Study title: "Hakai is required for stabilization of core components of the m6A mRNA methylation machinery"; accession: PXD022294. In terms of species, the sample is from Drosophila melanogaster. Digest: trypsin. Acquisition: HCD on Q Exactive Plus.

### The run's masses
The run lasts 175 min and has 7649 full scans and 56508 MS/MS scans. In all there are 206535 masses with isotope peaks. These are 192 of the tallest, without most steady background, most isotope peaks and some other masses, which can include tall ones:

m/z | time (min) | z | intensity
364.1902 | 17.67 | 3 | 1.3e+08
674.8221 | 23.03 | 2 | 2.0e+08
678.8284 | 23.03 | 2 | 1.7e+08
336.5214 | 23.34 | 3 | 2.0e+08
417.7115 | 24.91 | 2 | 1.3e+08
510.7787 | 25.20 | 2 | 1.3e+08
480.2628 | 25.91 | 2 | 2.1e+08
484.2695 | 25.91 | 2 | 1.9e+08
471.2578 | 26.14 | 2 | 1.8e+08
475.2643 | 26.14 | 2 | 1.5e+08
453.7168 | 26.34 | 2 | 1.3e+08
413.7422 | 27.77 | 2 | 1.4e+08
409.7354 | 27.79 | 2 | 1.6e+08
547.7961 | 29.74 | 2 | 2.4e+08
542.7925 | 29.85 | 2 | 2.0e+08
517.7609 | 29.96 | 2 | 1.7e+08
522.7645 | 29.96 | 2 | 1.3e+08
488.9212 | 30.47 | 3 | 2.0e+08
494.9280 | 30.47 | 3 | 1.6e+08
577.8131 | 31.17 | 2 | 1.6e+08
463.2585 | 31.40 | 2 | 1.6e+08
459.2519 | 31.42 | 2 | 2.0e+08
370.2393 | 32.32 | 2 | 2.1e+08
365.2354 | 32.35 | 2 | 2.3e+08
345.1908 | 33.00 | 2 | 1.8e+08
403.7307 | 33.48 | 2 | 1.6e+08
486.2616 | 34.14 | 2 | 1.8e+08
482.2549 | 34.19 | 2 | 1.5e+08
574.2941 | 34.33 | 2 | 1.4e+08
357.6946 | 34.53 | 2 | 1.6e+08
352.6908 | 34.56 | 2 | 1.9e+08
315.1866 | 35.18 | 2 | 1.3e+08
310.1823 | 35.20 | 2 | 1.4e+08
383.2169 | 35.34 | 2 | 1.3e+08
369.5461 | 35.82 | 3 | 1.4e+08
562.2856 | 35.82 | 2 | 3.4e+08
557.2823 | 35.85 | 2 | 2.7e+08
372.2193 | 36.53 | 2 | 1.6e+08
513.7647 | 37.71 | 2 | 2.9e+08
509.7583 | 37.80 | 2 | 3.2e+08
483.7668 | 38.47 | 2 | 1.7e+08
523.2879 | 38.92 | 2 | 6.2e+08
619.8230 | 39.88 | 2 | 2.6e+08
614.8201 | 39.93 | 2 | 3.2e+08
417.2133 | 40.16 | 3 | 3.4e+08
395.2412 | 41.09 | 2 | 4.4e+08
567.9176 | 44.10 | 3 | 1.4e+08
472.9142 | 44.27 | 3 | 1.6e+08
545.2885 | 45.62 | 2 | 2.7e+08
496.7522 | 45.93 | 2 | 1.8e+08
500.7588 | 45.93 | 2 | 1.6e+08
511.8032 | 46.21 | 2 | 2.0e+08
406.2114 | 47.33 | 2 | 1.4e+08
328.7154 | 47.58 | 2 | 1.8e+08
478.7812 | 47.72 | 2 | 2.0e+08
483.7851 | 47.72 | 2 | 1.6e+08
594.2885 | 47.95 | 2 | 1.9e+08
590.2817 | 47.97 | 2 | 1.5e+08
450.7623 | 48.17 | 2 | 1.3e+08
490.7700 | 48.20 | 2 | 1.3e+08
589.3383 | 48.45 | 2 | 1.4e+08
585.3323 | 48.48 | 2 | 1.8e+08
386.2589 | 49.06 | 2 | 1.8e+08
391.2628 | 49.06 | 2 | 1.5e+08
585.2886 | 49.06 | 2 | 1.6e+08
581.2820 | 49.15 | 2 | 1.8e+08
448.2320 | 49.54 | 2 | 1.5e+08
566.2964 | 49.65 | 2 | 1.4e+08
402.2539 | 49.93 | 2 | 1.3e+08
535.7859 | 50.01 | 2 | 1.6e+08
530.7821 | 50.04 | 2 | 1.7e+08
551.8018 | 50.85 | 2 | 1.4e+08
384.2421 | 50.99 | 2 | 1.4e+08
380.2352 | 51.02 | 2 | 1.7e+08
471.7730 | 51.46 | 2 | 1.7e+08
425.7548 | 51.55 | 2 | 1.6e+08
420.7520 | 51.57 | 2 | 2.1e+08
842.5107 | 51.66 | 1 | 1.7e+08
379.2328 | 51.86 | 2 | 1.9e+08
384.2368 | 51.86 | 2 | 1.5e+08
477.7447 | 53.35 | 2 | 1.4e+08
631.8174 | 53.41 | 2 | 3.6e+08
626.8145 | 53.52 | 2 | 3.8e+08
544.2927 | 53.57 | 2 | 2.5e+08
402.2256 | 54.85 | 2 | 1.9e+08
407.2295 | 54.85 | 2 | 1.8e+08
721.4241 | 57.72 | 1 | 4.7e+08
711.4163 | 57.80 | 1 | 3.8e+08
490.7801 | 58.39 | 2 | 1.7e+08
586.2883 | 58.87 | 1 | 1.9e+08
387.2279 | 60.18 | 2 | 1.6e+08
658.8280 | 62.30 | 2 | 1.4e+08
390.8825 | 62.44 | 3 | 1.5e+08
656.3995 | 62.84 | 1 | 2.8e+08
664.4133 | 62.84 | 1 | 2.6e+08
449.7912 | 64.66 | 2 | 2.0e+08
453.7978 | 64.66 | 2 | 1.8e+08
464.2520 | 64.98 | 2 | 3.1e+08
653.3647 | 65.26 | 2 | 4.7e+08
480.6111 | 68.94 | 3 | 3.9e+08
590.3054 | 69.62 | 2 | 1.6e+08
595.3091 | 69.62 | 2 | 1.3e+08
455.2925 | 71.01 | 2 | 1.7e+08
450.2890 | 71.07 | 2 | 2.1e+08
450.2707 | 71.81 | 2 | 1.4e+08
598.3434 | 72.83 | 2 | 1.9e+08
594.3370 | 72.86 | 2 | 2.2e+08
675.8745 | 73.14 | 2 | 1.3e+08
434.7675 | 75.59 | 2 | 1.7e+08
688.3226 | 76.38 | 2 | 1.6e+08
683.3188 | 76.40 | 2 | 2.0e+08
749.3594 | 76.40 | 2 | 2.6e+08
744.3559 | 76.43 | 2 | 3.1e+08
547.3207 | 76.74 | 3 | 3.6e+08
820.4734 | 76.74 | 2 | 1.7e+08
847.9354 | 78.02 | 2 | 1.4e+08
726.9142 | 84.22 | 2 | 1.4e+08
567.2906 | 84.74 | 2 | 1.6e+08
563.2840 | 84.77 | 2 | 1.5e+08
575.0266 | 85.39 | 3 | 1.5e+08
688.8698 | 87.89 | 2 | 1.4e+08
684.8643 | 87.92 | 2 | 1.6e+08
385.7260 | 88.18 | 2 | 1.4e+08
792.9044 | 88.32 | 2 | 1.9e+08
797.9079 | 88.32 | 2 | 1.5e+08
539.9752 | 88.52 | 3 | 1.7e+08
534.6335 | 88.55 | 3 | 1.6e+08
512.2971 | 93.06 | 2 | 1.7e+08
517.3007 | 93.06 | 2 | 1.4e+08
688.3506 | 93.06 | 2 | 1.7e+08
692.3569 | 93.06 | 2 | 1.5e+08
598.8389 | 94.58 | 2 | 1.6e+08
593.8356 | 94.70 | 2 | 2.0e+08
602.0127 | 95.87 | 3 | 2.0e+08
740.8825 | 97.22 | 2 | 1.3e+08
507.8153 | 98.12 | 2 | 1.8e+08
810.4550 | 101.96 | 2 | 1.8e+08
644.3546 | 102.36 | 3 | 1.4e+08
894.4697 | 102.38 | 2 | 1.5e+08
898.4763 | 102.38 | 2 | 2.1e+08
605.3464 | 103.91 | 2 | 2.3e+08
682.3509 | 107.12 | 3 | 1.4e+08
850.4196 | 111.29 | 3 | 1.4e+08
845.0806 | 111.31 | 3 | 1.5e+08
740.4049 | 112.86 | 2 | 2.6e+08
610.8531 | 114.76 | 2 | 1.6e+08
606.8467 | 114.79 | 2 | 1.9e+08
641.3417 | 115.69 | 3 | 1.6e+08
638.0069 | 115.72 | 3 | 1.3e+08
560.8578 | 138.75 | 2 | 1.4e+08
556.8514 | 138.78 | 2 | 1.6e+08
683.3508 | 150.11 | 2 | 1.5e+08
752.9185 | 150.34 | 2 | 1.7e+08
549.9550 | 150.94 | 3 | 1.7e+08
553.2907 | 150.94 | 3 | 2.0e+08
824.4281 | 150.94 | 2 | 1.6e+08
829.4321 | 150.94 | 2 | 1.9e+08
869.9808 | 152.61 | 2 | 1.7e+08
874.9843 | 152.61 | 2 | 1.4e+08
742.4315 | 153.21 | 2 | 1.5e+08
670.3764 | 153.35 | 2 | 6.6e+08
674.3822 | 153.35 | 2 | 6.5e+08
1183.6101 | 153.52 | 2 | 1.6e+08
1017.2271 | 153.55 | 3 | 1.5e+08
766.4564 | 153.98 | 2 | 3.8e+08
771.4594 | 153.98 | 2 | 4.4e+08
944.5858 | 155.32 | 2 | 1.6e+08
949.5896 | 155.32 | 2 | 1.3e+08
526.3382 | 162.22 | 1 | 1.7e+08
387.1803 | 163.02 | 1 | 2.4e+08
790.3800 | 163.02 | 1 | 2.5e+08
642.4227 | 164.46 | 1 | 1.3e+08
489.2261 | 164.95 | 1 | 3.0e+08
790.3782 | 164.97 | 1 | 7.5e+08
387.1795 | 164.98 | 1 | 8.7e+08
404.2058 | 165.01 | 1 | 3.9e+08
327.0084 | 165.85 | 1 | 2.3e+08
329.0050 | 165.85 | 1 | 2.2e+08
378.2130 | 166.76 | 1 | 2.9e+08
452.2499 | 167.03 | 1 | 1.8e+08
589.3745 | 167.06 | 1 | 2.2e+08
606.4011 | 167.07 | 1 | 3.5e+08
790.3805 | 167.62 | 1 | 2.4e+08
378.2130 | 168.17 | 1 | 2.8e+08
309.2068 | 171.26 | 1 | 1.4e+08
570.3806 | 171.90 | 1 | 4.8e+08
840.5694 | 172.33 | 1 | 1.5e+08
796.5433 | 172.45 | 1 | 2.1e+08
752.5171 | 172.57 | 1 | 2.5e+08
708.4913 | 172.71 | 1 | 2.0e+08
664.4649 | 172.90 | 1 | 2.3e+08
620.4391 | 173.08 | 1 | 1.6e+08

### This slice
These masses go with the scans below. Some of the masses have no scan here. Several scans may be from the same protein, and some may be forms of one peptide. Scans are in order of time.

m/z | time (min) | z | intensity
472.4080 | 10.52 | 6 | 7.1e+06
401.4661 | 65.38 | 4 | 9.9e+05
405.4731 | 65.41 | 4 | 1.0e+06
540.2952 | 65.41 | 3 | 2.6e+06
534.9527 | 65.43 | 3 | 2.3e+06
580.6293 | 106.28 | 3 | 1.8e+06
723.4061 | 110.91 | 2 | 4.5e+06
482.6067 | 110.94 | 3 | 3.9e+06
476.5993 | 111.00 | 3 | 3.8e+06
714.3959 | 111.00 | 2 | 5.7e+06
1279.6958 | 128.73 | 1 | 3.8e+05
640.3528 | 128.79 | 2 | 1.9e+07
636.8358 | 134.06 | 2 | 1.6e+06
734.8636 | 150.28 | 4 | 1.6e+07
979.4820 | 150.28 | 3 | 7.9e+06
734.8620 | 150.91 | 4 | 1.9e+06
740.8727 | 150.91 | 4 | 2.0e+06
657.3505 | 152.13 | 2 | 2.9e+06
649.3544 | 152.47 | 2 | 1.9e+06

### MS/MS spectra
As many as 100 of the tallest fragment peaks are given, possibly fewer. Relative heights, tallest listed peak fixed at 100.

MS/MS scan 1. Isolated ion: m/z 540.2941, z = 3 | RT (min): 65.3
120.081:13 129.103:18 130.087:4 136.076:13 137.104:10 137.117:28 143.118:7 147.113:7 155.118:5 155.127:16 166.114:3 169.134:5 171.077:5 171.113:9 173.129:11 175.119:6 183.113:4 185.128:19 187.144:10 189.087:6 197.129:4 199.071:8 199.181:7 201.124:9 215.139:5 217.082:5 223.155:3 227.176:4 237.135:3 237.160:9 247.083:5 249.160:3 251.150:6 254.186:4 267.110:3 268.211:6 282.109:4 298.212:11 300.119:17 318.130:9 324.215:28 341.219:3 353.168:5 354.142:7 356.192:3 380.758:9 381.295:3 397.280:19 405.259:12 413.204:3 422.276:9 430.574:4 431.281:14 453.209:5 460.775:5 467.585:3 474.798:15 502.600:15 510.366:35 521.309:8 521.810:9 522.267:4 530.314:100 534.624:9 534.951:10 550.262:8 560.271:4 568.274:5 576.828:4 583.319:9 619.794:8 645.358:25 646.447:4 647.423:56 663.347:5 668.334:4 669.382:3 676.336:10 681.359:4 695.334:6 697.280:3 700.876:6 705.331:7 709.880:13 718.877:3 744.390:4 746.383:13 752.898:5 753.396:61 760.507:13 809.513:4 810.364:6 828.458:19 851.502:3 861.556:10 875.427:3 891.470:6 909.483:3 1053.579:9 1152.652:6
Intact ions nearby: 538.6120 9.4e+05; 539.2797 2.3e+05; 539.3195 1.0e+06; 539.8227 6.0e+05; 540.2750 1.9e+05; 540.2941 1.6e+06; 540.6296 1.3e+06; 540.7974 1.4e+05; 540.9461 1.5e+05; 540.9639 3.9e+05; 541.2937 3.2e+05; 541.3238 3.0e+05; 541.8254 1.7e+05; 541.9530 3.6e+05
Fragment ions: y12 2+ (753.396); y1-H2O (137.117); y10 2+ (645.358); y1 (155.127); y12 3+ (502.600); Imm-Y (136.076); y11 2+ (709.880); y6 2+ (405.259); a2 (173.129); b11 2+ (676.336); prec-NH3 3+ (534.624); y8 (1053.579); b2 (201.124); b10 2+ (619.794); int SEH (354.142); y9 (1152.652); y2 (268.211); y11-H2O 2+ (700.876); b7 (810.364); y7-H2O 2+ (460.775); int SEHV (453.209); y12-H2O 2+ (744.390); y5 (646.447); y9 2+ (576.828); b2-H2O (183.113); y6 (809.513); y10 3+ (430.574); y3 (381.295)
Shortlist:
1. ISEHVDEYK(+8.01)EILK(+8.01) 0.99
Source protein: Apoptosis inhibitor 5 homolog (cass, Q9V431)

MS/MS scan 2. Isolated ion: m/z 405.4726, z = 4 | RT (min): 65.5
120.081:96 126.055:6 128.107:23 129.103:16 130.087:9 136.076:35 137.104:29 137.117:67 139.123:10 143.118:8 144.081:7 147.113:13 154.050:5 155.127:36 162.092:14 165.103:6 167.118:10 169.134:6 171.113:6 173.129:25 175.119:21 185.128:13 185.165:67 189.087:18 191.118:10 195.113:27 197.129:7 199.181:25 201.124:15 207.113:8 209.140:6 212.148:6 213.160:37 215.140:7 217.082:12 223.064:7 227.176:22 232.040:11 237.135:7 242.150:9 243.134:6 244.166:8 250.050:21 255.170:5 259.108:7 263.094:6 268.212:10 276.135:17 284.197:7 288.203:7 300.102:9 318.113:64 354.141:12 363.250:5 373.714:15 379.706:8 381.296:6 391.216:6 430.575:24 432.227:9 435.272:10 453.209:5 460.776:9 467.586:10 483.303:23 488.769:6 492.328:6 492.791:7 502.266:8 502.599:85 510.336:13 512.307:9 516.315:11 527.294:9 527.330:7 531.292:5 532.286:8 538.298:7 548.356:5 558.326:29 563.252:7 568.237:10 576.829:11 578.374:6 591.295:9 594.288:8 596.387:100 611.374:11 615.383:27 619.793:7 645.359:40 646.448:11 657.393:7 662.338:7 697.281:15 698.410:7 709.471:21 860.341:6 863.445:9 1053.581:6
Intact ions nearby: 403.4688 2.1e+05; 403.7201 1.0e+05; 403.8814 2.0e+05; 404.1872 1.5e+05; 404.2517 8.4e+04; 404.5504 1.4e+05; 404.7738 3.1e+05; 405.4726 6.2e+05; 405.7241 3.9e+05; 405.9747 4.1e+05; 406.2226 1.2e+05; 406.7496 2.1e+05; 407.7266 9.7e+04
Same neutral mass as scan 1, in a different charge state and at about the same time. Recurring here: that scan's y2, y3, y5, y8, y9 2+, y10 2+, y10 3+ and y12 3+.
Fragment ions: y12 3+ (502.599); y1-H2O (137.117); y10 2+ (645.359); y1 (155.127); Imm-Y (136.076); a2 (173.129); y10 3+ (430.575); b2 (201.124); y4 (510.336); int SEH (354.141); y9 2+ (576.829); y5 (646.448); y2 (268.212); y8 2+ (527.294); y7-H2O 2+ (460.776); b10 2+ (619.793); y3 (381.296); y4-H2O (492.328); y8 (1053.581); int SEHV (453.209)
Shortlist:
1. ISEHVDEYK(+8.01)EILK(+8.01) 0.99
Source protein: Apoptosis inhibitor 5 homolog (cass, Q9V431)

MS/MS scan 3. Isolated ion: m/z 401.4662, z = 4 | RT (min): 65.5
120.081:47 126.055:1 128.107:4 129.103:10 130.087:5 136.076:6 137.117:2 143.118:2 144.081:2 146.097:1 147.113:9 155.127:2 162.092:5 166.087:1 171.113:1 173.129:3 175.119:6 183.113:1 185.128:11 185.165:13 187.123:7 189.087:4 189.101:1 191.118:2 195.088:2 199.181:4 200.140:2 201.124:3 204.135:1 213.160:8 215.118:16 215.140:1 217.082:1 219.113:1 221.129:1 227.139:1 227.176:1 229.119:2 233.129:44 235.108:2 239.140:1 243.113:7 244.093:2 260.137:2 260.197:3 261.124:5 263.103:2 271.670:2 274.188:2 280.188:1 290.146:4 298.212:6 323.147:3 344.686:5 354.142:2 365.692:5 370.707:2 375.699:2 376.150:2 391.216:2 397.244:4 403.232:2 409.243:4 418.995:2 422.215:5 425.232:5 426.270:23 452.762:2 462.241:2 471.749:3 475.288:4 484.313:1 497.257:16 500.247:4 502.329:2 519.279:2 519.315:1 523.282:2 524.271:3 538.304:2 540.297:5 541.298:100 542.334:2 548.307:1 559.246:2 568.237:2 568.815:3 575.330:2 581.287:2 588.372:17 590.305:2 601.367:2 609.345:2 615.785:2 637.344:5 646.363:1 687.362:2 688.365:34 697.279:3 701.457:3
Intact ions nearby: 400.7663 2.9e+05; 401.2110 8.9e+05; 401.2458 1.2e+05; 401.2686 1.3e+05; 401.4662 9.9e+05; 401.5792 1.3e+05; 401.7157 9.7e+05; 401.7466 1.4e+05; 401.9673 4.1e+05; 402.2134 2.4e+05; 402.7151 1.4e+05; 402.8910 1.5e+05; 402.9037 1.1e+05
Relative to scan 1, this peptide measures about 16.02 Da lighter. Recurring here: that scan's b2. Shifted by that mass, divided by the ion's charge: that scan's y6 2+ to 397.244, y9 2+ to 568.815, y10 2+ to 637.344, y10 3+ to 425.232, y12 3+ to 497.257.
Fragment ions: y12 3+ (497.257); y1-H2O (129.103); y1 (147.113); Imm-Y (136.076); y1-NH3 (130.087); y10 3+ (425.232); y10 2+ (637.344); y6 2+ (397.244); y2 (260.197); y9 2+ (568.815); a2 (173.129); b2 (201.124); y4 (502.329); b10 2+ (615.785); y7-H2O 2+ (452.762); y8 2+ (519.279); y4-H2O (484.313); b2-H2O (183.113)
Shortlist:
1. ISEHVDEYKEILK 0.90
Source protein: Apoptosis inhibitor 5 homolog (cass, Q9V431)
Likely interfering peptide: GHQVPAAFMIK, 3+, precursor 400.22. Ions: b2 (195.088); b3 (323.147); b4 (422.215); y4 (538.304); b6 (590.305); y5 (609.345)

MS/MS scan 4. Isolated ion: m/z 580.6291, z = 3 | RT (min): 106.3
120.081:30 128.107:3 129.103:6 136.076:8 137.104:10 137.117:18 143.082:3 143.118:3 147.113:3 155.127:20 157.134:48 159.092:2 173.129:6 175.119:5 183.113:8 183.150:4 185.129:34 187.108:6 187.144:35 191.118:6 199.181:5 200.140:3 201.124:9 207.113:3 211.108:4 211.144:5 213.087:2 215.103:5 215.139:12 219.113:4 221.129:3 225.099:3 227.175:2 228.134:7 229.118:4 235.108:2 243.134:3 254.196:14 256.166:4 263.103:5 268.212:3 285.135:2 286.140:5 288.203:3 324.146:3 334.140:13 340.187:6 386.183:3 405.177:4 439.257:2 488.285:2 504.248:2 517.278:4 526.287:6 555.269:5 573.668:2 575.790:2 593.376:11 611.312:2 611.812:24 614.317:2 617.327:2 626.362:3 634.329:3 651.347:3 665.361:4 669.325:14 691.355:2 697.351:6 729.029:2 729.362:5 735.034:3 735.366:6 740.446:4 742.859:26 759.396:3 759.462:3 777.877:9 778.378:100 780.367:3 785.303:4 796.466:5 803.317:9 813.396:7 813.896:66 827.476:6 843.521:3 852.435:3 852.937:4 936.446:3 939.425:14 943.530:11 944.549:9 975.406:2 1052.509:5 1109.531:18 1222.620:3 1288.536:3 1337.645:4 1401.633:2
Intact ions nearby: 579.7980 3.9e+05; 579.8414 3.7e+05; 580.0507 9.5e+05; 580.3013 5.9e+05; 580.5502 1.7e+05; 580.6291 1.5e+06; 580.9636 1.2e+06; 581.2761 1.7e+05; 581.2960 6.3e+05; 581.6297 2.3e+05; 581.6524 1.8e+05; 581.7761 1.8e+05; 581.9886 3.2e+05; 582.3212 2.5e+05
Fragment ions: nothing assigned
Shortlist: none found

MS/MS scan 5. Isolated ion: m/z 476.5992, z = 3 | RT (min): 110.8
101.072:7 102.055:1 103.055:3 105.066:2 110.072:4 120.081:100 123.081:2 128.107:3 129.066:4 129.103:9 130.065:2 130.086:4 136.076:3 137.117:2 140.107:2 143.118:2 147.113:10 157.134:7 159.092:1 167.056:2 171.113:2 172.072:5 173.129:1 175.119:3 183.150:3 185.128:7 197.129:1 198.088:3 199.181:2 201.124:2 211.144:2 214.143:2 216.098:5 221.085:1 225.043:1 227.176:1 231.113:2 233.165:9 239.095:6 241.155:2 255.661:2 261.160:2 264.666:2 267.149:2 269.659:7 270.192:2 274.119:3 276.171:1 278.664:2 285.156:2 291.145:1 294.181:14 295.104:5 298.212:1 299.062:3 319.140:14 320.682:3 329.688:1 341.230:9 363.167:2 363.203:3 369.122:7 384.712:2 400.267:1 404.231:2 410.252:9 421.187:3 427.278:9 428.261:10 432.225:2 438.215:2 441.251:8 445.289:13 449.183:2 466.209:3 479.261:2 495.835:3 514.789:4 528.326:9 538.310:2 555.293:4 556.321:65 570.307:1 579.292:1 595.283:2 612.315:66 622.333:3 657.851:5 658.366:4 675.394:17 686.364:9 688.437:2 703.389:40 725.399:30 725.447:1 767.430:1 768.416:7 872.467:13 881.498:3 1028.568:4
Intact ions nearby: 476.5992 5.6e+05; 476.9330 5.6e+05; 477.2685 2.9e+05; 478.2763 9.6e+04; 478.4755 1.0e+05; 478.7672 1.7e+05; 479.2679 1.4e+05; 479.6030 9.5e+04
Fragment ions: Imm-F (120.081); y5 (612.315); b5 (556.321); b6 (703.389); y6 (725.399); a6 (675.394); int GNF (319.140); y2 (294.181); y7 (872.467); y1 (147.113); b4 (428.261); b4-H2O (410.252); y1-H2O (129.103); int FI-CO (233.165); b3 (341.230); b6-NH3 (686.364); a5 (528.326); y3 (441.251); int LA-CO (157.134); b5-H2O 2+ (269.659); Imm-Q (101.072); int LA (185.128); int GN (172.072); int SQ (216.098); y1-NH3 (130.086); y4 (555.293); y6 2+ (363.203); int GNFF (466.209); int SQ-H2O (198.088); int SQF (363.167); b2 (270.192); int FIGN (432.225); int FI (261.160); int IG-CO (143.118); int IGN (285.156); b5 2+ (278.664); y5-NH3 (595.283); int IG (171.113); b5-H2O (538.310); a4 (400.267); y2-H2O (276.171)
Shortlist:
1. RLASQFIGNFFK 0.99
Source protein: Apoptosis inhibitor 5 homolog (cass, Q9V431)

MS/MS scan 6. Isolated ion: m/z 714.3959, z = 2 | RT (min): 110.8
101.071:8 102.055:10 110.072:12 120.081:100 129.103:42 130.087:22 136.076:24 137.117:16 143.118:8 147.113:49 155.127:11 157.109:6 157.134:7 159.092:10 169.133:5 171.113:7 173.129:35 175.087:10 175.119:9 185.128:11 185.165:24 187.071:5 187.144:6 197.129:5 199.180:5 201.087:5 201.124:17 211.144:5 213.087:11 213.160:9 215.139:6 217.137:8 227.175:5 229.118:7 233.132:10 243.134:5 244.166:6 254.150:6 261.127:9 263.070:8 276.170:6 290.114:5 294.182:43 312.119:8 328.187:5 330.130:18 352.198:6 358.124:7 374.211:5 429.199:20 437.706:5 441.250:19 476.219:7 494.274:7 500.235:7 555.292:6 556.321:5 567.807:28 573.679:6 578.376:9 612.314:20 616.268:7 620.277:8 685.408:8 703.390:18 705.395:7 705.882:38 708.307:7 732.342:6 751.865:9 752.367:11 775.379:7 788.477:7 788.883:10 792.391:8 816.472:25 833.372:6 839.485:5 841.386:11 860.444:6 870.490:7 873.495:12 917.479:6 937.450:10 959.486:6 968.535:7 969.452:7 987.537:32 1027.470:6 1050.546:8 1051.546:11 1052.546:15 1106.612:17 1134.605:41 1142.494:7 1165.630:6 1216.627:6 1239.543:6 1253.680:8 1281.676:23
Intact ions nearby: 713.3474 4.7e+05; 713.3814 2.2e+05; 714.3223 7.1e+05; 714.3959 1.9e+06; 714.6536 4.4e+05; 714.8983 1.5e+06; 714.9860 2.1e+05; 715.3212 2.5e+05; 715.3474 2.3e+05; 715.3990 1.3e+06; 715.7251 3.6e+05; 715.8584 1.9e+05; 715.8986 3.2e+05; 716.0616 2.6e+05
The same neutral mass as scan 5, at another charge and at about the same time. The peaks in common include that scan's b5, b6, y1, y2, y3, y4 and y5.
Fragment ions: Imm-F (120.081); y1 (147.113); y2 (294.182); y1-H2O (129.103); b10 (1134.605); prec-NH3 2+ (705.882); b9 (987.537); b10 2+ (567.807); b7 (816.472); b11 (1281.676); y1-NH3 (130.087); y5 (612.314); y3 (441.250); b6 (703.390); a10 (1106.612); b8 (873.495); int LA (185.128); int IG-CO (143.118); y11-H2O (1253.680); Imm-Q (101.071); int IG (171.113); a7 (788.477); b9 2+ (494.274); prec-H2O 2+ (705.395); int LA-CO (157.134); y4 (555.292); y2-H2O (276.170); b6 2+ (352.198); b5 (556.321)
Shortlist:
1. RLASQFIGNFFK 0.99
Source protein: Apoptosis inhibitor 5 homolog (cass, Q9V431)

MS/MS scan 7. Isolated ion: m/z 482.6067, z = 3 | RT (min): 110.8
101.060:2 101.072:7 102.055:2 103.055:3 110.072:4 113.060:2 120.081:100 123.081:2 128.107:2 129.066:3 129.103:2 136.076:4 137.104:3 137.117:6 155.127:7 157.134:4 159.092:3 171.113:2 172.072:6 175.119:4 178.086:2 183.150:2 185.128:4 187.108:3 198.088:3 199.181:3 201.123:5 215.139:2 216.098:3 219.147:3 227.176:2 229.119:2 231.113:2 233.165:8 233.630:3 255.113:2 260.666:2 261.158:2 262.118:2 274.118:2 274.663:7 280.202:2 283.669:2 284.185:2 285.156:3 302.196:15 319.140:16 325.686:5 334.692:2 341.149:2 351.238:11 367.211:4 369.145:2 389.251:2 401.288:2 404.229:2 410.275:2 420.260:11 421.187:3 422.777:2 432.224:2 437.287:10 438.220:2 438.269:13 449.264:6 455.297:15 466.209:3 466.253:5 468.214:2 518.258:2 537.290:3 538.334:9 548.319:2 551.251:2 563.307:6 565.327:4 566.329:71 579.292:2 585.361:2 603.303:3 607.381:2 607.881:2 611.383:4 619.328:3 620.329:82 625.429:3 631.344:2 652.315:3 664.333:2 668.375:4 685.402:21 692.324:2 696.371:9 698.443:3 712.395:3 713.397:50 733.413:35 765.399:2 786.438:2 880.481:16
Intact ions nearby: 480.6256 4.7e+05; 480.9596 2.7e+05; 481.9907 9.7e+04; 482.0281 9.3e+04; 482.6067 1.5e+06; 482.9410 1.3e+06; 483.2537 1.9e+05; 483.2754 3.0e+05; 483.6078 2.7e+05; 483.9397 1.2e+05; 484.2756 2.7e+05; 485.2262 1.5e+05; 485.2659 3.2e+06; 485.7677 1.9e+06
Fragment ions: Imm-F (120.081); y5 (620.329); b5 (566.329); b6 (713.397); y6 (733.413); a6 (685.402); int GNF (319.140); y7 (880.481); y2 (302.196); b4 (438.269); b4-H2O (420.260); b3 (351.238); a5 (538.334); b6-NH3 (696.371); int FI-CO (233.165); b5-H2O 2+ (274.663); Imm-Q (101.072); y1 (155.127); int GN (172.072); y3 (449.264); y1-H2O (137.117); y4 (563.307); int LA (185.128); int LA-CO (157.134); y6 2+ (367.211); int GNFF (466.209); int IGN (285.156); int SQ-H2O (198.088); y5-NH3 (603.303); int SQ (216.098); b2 (280.202); b5 2+ (283.669); b5-H2O (548.319); y11-H2O 2+ (631.344); int FI (261.158); int NF (262.118); y2-H2O (284.185); a4 (410.275); int FIGN (432.224); int IG (171.113)
Shortlist:
1. R(+10.01)LASQFIGNFFK(+8.01) 0.99
Source protein: Apoptosis inhibitor 5 homolog (cass, Q9V431)

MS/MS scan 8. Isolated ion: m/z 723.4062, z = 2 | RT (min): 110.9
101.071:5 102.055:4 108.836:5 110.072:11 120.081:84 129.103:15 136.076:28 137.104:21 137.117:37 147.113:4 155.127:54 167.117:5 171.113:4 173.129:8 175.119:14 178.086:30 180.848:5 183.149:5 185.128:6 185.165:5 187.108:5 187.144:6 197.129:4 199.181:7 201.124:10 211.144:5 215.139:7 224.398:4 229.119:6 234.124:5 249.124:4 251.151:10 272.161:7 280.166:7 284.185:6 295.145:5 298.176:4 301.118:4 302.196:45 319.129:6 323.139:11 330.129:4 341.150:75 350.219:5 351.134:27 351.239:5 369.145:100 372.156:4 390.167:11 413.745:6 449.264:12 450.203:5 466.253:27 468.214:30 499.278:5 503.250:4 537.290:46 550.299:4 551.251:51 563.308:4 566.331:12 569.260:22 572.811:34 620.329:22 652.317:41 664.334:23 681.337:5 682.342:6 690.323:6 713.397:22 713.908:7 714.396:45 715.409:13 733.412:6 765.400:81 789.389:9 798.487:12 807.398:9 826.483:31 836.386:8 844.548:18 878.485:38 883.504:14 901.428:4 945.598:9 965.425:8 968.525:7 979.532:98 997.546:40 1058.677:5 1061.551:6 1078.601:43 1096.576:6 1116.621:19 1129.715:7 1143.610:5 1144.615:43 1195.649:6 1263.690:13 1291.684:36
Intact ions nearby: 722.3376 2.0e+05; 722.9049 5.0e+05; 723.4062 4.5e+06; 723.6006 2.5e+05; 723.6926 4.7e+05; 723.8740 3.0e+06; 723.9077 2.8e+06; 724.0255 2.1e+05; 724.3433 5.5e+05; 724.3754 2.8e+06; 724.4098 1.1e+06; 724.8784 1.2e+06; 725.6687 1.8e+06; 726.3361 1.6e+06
The same neutral mass as scan 7, in a different charge state and at about the same time. The peaks in common include that scan's b5, b6, y1, y2, y3, y4, y5 and y6.
Fragment ions: b9-H2O (979.532); Imm-F (120.081); y1 (155.127); prec-H2O 2+ (714.396); y2 (302.196); b10 (1144.615); b9 (997.546); y1-H2O (137.117); b11 (1291.684); b10 2+ (572.811); b7 (826.483); y5 (620.329); b6 (713.397); a10 (1116.621); b8 (883.504); a11 (1263.690); y3 (449.264); a7 (798.487); b5 (566.331); int LAS (272.161); y6 (733.412); y2-H2O (284.185); b7 2+ (413.745); b9 2+ (499.278); b3 (351.239); Imm-Q (101.071); y4 (563.308)
Shortlist:
1. R(+10.01)LASQFIGNFFK(+8.01) 0.99
Source protein: Apoptosis inhibitor 5 homolog (cass, Q9V431)

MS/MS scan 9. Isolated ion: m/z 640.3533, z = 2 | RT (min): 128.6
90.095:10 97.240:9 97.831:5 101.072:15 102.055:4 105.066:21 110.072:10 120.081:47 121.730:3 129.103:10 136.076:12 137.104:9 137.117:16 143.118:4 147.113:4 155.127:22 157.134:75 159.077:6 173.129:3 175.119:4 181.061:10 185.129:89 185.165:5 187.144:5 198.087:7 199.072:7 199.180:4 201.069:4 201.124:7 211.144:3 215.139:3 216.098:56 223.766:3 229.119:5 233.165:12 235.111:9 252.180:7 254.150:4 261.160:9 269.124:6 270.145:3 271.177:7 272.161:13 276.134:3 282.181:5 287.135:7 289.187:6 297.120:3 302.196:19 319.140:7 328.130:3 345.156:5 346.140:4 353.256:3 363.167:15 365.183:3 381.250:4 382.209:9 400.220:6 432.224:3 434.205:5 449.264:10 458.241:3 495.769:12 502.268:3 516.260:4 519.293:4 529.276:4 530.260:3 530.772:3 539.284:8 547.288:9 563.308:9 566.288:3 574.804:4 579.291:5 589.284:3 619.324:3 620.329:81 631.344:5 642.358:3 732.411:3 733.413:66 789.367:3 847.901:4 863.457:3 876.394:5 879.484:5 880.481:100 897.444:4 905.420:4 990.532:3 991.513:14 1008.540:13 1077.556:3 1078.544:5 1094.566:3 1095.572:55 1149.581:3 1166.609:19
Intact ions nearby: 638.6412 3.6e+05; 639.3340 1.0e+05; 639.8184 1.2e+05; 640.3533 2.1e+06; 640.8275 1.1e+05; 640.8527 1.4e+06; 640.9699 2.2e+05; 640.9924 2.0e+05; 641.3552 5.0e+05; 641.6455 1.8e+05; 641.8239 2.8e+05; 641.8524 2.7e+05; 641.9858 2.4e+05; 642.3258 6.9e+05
Against scan 8, this peptide measures about 166.11 Da lighter. Shared peaks include that scan's y1, y2, y3, y4, y5 and y6. Moved by the same mass: scan 8's b3 to 185.129 (b2 here), b5 to 400.220 (b4 here), b6 to 547.288 (b5 here).
Fragment ions: y7 (880.481); b2 (185.129); y5 (620.329); a2 (157.134); y6 (733.413); int SQ (216.098); y9 (1095.572); Imm-F (120.081); y1 (155.127); y2 (302.196); y10 (1166.609); y1-H2O (137.117); Imm-Q (101.072); int SQF (363.167); y8-NH3 (991.513); y8 (1008.540); b3 (272.161); int FI-CO (233.165); y3 (449.264); b4-H2O (382.209); b5 (547.288); y4 (563.308); int FI (261.160); y9-H2O 2+ (539.284); int SQ-H2O (198.087); int GNF (319.140); int ASQ (287.135); int AS (159.077); int ASQ-H2O (269.124); b4 (400.220); prec-H2O 2+ (631.344); y9-NH3 (1078.544); int ASQF (434.205); int SQF-H2O (345.156); b5-H2O (529.276); y10-H2O 2+ (574.804); b3-H2O (254.150); a5 (519.293); int FIGN (432.224); y10-NH3 (1149.581); y9-H2O (1077.556); b5-NH3 (530.260); int QF (276.134); y7-NH3 (863.457); b6-H2O (642.358)
Shortlist:
1. LASQFIGNFFK(+8.01) 0.99
Source protein: Apoptosis inhibitor 5 homolog (cass, Q9V431)

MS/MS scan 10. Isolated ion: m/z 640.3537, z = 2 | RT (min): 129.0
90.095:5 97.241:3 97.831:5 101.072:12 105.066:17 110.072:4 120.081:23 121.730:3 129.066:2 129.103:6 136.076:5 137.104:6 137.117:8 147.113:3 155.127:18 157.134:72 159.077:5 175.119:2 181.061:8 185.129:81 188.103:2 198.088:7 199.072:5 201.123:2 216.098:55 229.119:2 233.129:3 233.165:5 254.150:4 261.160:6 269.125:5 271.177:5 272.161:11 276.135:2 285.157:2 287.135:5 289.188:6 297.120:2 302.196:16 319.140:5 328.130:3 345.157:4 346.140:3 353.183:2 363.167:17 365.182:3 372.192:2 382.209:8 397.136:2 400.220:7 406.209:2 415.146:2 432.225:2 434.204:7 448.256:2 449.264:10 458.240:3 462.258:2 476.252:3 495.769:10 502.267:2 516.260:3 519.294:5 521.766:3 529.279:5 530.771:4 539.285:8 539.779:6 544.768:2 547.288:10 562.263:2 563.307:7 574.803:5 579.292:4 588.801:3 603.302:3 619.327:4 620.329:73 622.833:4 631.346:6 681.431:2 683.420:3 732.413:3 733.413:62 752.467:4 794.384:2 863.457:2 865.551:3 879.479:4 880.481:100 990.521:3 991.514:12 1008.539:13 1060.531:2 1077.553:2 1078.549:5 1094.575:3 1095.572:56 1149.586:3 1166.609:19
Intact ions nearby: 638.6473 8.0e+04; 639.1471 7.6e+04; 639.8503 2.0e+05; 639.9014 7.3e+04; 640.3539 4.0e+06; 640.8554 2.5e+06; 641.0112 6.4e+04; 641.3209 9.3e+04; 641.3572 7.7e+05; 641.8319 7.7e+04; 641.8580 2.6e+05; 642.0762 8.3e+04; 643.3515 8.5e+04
The same precursor as scan 9 and at about the same time. The peaks in common include that scan's y3, y4, y5, y6, y7, y8, y9 and y10.
Fragment ions: y7 (880.481); b2 (185.129); y5 (620.329); a2 (157.134); y6 (733.413); y9 (1095.572); int SQ (216.098); Imm-F (120.081); y10 (1166.609); y1 (155.127); int SQF (363.167); y2 (302.196); y8 (1008.539); y8-NH3 (991.514); Imm-Q (101.072); b3 (272.161); b5 (547.288); y3 (449.264); y9-H2O 2+ (539.285); y1-H2O (137.117); b4-H2O (382.209); int SQ-H2O (198.088); y4 (563.307); b4 (400.220); int ASQF (434.204); prec-H2O 2+ (631.346); int FI (261.160); y9-NH3 2+ (539.779); int AS (159.077); int FI-CO (233.165); y9-NH3 (1078.549); int ASQ-H2O (269.125); a5 (519.294); int ASQ (287.135); int GNF (319.140); b5-H2O (529.279); y10-H2O 2+ (574.803); int SQF-H2O (345.157); b3-H2O (254.150); int SQFI (476.252); y10-NH3 (1149.586); y5-NH3 (603.302); y7-NH3 (863.457); int QF (276.135); int FIGN (432.225); y9-H2O (1077.553); int SQ-CO (188.103); int IGN (285.157)
Shortlist:
1. LASQFIGNFFK(+8.01) 0.99
Source protein: Apoptosis inhibitor 5 homolog (cass, Q9V431)

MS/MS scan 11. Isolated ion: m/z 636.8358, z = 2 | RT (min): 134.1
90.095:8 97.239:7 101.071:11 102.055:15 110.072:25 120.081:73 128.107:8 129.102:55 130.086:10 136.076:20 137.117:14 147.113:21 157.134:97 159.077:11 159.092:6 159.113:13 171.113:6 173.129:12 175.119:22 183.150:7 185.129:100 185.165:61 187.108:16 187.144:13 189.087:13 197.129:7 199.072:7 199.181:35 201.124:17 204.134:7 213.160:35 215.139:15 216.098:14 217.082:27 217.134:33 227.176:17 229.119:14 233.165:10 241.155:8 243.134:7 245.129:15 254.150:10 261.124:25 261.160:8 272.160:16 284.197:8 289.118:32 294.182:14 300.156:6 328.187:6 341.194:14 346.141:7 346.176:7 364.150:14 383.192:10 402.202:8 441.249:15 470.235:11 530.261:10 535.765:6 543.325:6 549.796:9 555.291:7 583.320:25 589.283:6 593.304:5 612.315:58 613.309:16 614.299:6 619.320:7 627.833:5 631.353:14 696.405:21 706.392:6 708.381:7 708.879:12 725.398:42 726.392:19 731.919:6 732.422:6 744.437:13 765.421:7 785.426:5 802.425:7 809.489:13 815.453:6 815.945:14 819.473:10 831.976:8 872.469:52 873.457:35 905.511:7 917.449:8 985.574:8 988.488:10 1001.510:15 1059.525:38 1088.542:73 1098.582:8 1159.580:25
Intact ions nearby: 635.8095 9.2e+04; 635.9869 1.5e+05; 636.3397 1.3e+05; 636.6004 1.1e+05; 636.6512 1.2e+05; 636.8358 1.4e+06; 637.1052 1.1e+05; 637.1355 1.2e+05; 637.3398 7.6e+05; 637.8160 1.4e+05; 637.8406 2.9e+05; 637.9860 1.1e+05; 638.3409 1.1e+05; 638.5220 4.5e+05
Against scan 9, this peptide measures about 7.04 Da lighter. Recurring here: scan 9's b2 and b3. Shifted by that mass: scan 9's y8 to 1001.510, y9 to 1088.542, y10 to 1159.580.
Fragment ions: b2 (185.129); a2 (157.134); Imm-F (120.081); y9 (1088.542); y5 (612.315); y1-H2O (129.102); y7 (872.469); y6 (725.398); y10 (1159.580); y1 (147.113); b3 (272.160); y8 (1001.510); y3 (441.249); y2 (294.182); int SQ(+0.98)F (364.150); b4-H2O (383.192); y1-NH3 (130.086); b3-H2O (254.150); b5-H2O (530.261); int SQ(+0.98)F-H2O (346.141); y4 (555.291); y9-H2O 2+ (535.765); prec-H2O 2+ (627.833)
Shortlist:
1. LASQ(+0.98)FIGNFFK 0.99
Source protein: Apoptosis inhibitor 5 homolog (cass, Q9V431)

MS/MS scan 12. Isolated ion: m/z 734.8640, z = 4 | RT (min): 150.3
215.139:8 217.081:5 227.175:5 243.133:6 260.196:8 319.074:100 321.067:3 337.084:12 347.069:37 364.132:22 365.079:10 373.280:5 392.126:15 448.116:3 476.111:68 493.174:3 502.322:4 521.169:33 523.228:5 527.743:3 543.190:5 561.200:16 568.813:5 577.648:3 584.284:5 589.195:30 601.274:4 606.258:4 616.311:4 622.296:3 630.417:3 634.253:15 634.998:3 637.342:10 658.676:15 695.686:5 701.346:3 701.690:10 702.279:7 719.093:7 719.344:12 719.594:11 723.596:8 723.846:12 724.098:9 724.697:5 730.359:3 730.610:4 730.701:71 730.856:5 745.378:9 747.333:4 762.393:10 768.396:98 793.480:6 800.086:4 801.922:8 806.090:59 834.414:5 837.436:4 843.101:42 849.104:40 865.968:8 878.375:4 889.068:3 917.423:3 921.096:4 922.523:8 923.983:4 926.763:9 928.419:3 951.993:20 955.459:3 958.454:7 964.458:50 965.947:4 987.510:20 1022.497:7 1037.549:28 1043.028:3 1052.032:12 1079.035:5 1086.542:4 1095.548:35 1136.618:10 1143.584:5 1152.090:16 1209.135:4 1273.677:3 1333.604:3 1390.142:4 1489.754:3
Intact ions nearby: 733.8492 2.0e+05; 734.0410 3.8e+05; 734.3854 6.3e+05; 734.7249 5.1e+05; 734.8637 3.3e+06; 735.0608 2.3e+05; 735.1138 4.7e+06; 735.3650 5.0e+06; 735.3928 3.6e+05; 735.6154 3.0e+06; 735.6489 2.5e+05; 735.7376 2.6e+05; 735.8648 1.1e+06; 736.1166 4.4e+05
Against scan 3, the neutral mass is about 1333.59 Da heavier. The peaks in common include scan 3's y2, y4, y9 2+ and y10 2+.
Fragment ions: y20 3+ (768.396); y19 3+ (730.701); y21 3+ (806.090); y22 3+ (849.104); y19 2+ (1095.548); b3 (521.169); y8 (1037.549); a2 (364.132); y17 2+ (987.510); y16 2+ (951.993); y20 2+ (1152.090); b4 (634.253); b2 (392.126); y17 3+ (658.676); a5 (719.344); y18 2+ (1052.032); y18 3+ (701.690); y9 (1136.618); y10 2+ (637.342); y12 2+ (745.378); y14 2+ (865.968); y7 (922.523); y2 (260.196); int EI-CO (215.139); y13 2+ (801.922); y6 (793.480); int EI (243.133); y9 2+ (568.813); prec-NH3 4+ isotope (730.856); y3 (373.280); int IL (227.175); int SE (217.081); y20-NH3 2+ (1143.584); prec-NH3 4+ (730.610); a4 (606.258); b5 (747.333); y4 (502.322); y19-H2O 2+ (1086.542); y16 3+ (634.998); prec-H2O 4+ (730.359); y10 (1273.677); y14 3+ (577.648); y5 (630.417); y18-H2O 2+ (1043.028); y12 (1489.754); a3 (493.174)
Shortlist:
1. C(+125.05)YEILSEAGDKISEHVDEYKEILK 0.99
Source protein: Apoptosis inhibitor 5 homolog (cass, Q9V431)

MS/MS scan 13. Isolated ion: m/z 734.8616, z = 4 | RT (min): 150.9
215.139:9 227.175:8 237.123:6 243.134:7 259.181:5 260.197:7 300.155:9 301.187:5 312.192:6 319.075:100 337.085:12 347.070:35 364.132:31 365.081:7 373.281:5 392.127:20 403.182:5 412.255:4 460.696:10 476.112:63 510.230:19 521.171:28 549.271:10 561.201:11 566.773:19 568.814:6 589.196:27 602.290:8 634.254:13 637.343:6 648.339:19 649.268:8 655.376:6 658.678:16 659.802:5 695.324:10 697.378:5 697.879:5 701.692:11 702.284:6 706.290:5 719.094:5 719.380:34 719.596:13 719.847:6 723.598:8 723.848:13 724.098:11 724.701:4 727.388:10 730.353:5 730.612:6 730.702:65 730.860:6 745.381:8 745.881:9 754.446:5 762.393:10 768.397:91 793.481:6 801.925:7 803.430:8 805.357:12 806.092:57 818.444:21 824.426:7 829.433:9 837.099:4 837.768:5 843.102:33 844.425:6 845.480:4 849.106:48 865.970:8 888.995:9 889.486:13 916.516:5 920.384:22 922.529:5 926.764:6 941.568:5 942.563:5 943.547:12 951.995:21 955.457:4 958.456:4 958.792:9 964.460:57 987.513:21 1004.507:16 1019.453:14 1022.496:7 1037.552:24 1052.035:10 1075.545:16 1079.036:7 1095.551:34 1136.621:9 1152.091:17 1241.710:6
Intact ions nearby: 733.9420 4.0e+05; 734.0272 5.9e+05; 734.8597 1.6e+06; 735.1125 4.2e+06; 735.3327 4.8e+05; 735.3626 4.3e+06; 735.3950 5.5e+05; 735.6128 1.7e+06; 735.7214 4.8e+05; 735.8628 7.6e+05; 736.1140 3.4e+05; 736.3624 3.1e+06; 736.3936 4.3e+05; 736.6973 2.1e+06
The same precursor as scan 12. Shared peaks include scan 12's y18 2+, y18 3+, y19 2+, y19 3+, y20 2+, y20 3+, y21 3+ and y22 3+.
Fragment ions: y20 3+ (768.397); y19 3+ (730.702); y21 3+ (806.092); y22 3+ (849.106); y19 2+ (1095.551); a2 (364.132); b3 (521.171); y8 (1037.552); y17 2+ (987.513); y16 2+ (951.995); b2 (392.127); y20 2+ (1152.091); y17 3+ (658.678); b4 (634.254); y18 3+ (701.692); y18 2+ (1052.035); y9 (1136.621); y12 2+ isotope (745.881); y14 2+ (865.970); y12 2+ (745.381); y13 2+ (801.925); y2 (260.197); y10 2+ (637.343); prec-NH3 4+ (730.612); y9 2+ (568.814); y6 (793.481); prec-NH3 4+ isotope (730.860); y3 (373.281); y7 (922.529); prec-H2O 4+ (730.353)
Shortlist:
1. C(+125.05)YEILSEAGDKISEHVDEYKEILK 0.99
Source protein: Apoptosis inhibitor 5 homolog (cass, Q9V431)

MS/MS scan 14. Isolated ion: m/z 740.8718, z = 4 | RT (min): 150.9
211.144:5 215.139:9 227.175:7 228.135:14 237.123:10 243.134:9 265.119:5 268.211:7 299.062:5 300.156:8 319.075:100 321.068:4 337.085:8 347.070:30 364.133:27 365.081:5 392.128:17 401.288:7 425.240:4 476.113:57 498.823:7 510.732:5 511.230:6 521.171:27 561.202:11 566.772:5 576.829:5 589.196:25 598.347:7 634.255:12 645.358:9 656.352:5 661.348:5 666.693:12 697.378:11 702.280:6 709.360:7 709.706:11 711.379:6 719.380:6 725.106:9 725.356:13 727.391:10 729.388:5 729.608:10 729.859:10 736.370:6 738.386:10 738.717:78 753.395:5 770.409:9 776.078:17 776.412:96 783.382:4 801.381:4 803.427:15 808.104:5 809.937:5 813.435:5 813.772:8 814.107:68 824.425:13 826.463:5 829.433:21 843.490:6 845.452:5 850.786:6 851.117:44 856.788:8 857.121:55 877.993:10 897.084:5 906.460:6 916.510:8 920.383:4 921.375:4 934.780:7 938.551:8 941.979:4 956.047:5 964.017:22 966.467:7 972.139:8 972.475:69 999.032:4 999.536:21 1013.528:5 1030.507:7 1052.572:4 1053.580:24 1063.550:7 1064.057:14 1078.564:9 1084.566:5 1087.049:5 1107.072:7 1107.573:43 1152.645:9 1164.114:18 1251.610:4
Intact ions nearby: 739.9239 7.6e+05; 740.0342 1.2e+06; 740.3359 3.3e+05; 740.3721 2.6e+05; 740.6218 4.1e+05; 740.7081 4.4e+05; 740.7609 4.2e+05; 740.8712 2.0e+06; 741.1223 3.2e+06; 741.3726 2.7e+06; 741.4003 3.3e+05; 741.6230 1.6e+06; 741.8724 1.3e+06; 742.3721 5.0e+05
Relative to scan 12, the neutral mass is about 24.03 Da heavier. The peaks in common include scan 12's b2, b3 and b4. Moved by the same mass, divided by the ion's charge: that scan's y14 2+ to 877.993, y16 2+ to 964.017, y17 2+ to 999.536, y17 3+ to 666.693, y18 2+ to 1064.057.
Fragment ions: y20 3+ (776.412); y19 3+ (738.717); y21 3+ (814.107); y22 3+ (857.121); y19 2+ (1107.573); a2 (364.133); b3 (521.171); y8 (1053.580); y16 2+ (964.017); y17 2+ (999.536); y20 2+ (1164.114); b2 (392.128); y18 2+ (1064.057); b4 (634.255); y17 3+ (666.693); y18 3+ (709.706); y14 2+ (877.993); int EI (243.134); y9 (1152.645); int EI-CO (215.139); y10 2+ (645.358); y7 (938.551); int IL (227.175); y2 (268.211); prec-H2O 4+ (736.370); y12 2+ (753.395); y13 2+ (809.937); y9 2+ (576.829)
Shortlist:
1. C(+125.05)YEILSEAGDK(+8.01)ISEHVDEYK(+8.01)EILK(+8.01) 0.99
Source protein: Apoptosis inhibitor 5 homolog (cass, Q9V431)

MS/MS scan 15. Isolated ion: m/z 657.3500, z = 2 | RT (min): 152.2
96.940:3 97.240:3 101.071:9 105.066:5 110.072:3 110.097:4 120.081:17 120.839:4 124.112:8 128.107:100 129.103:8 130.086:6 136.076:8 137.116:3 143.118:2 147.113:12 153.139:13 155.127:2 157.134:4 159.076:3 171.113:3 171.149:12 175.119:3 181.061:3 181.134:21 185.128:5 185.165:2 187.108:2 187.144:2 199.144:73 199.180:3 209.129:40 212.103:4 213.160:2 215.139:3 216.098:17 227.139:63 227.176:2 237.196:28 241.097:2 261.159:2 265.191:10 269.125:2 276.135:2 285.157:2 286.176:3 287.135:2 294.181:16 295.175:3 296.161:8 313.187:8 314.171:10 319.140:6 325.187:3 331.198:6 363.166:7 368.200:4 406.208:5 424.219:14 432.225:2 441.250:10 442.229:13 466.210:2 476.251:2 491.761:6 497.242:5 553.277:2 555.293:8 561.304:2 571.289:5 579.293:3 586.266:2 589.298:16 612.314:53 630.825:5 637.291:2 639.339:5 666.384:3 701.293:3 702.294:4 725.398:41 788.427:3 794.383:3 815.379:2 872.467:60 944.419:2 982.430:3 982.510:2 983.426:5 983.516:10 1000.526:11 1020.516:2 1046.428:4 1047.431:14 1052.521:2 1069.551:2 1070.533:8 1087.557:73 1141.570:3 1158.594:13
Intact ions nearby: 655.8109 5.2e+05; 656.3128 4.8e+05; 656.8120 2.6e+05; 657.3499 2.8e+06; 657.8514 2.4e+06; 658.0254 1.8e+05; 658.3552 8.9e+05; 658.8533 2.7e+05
Against scan 11, this peptide measures about 41.03 Da heavier. Shared peaks include that scan's y1, y2, y3, y4, y5, y6 and y7.
Fragment ions: a1 (128.107); a2 (199.144); y9 (1087.557); b2 (227.139); y7 (872.467); y5 (612.314); y6 (725.398); b2-H2O (209.129); int SQ (216.098); Imm-F (120.081); b5 (589.298); y2 (294.181); b4-H2O (424.219); b4 (442.229); y10 (1158.594); y1 (147.113); y8 (1000.526); b3 (314.171); y3 (441.250); Imm-Q (101.071); y9-NH3 (1070.533); b3-H2O (296.161); y1-H2O (129.103); y4 (555.293); int SQF (363.166); y1-NH3 (130.086); int GNF (319.140); b5-H2O (571.289); int IG (171.113); int AS (159.076); y10-NH3 (1141.570); a3 (286.176); int FIGN (432.225); int SQFI (476.251); int GNFF (466.210); int ASQ-H2O (269.125); int FI (261.159); a5 (561.304); int IGN (285.157); int IG-CO (143.118); int ASQ (287.135); y9-H2O (1069.551); b9 (1020.516); int QF (276.135)
Shortlist:
1. (+42.01)-LASQFIGNFFK 0.80
2. another sequence or form 0.20
Source protein: Apoptosis inhibitor 5 homolog (cass, Q9V431), if the peptide is right

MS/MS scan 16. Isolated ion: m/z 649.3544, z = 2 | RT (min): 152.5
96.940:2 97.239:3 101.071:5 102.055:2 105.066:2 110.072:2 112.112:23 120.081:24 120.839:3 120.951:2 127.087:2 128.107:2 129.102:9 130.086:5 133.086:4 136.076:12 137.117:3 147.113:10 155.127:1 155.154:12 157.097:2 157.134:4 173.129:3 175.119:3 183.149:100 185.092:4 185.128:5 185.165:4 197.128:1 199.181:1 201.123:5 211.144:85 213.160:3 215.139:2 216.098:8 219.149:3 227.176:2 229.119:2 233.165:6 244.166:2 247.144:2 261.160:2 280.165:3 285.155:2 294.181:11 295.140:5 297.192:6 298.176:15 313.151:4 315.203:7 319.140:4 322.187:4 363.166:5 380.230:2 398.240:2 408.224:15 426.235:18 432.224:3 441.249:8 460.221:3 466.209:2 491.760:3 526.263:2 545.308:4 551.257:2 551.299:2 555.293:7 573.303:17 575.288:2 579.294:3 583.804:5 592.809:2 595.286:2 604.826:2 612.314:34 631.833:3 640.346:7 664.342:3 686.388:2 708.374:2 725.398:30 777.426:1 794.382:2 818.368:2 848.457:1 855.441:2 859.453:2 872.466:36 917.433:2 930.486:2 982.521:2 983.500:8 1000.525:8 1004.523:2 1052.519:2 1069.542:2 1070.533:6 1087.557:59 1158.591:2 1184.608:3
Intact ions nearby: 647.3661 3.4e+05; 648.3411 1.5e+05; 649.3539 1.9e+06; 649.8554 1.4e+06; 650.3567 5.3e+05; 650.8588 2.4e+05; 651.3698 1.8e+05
Compared with scan 11, the neutral mass is about 25.04 Da heavier. Recurring here: scan 11's y1, y2, y3, y4, y5, y6 and y7.
Fragment ions: a2 (183.149); b2 (211.144); y9 (1087.557); y7 (872.466); y5 (612.314); y6 (725.398); Imm-F (120.081); a1 (112.112); b4 (426.235); b5 (573.303); b4-H2O (408.224); b3 (298.176); y2 (294.181); y1 (147.113); y1-H2O (129.102); int SQ (216.098); y8 (1000.525); y8-NH3 (983.500); y3 (441.249); y4 (555.293); prec-H2O 2+ (640.346); y9-NH3 (1070.533); int FI-CO (233.165); Imm-Q (101.071); y1-NH3 (130.086); int SQF (363.166); int GNF (319.140); a5 (545.308); b3-H2O (280.165); int FIGN (432.224); a4 (398.240); y9-H2O (1069.542); int FI (261.160); y7-NH3 (855.441); y10 (1158.591); b6 (686.388); y5-NH3 (595.286); int GNFF (466.209); int IGN (285.155); y6-NH3 (708.374); b9 (1004.523)
Shortlist:
1. (+26.02)-LASQFIGNFFK 0.75
2. another sequence or form 0.25
Source protein: Apoptosis inhibitor 5 homolog (cass, Q9V431), if the peptide is right

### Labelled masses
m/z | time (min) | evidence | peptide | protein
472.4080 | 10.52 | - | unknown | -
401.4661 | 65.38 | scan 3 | ISEHVDEYKEILK | cass
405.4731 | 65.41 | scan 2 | ISEHVDEYK(+8.01)EILK(+8.01) | cass
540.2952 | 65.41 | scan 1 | ISEHVDEYK(+8.01)EILK(+8.01) | cass
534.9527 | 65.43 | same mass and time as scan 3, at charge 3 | ISEHVDEYKEILK | cass
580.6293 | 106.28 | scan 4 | unknown | -
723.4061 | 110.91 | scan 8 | R(+10.01)LASQFIGNFFK(+8.01) | cass
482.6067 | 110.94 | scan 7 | R(+10.01)LASQFIGNFFK(+8.01) | cass
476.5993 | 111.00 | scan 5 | RLASQFIGNFFK | cass
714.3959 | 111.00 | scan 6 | RLASQFIGNFFK | cass
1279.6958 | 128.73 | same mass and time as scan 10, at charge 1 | LASQFIGNFFK(+8.01) | cass
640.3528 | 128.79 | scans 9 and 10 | LASQFIGNFFK(+8.01) | cass
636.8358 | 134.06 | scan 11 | LASQ(+0.98)FIGNFFK | cass
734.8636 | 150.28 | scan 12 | C(+125.05)YEILSEAGDKISEHVDEYKEILK | cass
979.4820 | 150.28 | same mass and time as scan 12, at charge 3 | C(+125.05)YEILSEAGDKISEHVDEYKEILK | cass
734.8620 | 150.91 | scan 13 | C(+125.05)YEILSEAGDKISEHVDEYKEILK | cass
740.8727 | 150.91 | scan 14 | C(+125.05)YEILSEAGDK(+8.01)ISEHVDEYK(+8.01)EILK(+8.01) | cass
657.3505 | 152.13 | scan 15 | (+42.01)-LASQFIGNFFK (uncertain) | cass, if the peptide is right
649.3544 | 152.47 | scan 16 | (+26.02)-LASQFIGNFFK (uncertain) | cass, if the peptide is right

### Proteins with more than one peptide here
- Scans 1, 2, 3, 5, 6, 7, 8, 9, 10, 11, 12, 13 and 14: 4 peptides of Apoptosis inhibitor 5 homolog (cass, Q9V431). These scans cover residues 10-33 and 43-54 of its 536 residues. Scans 15 and 16 may belong here too.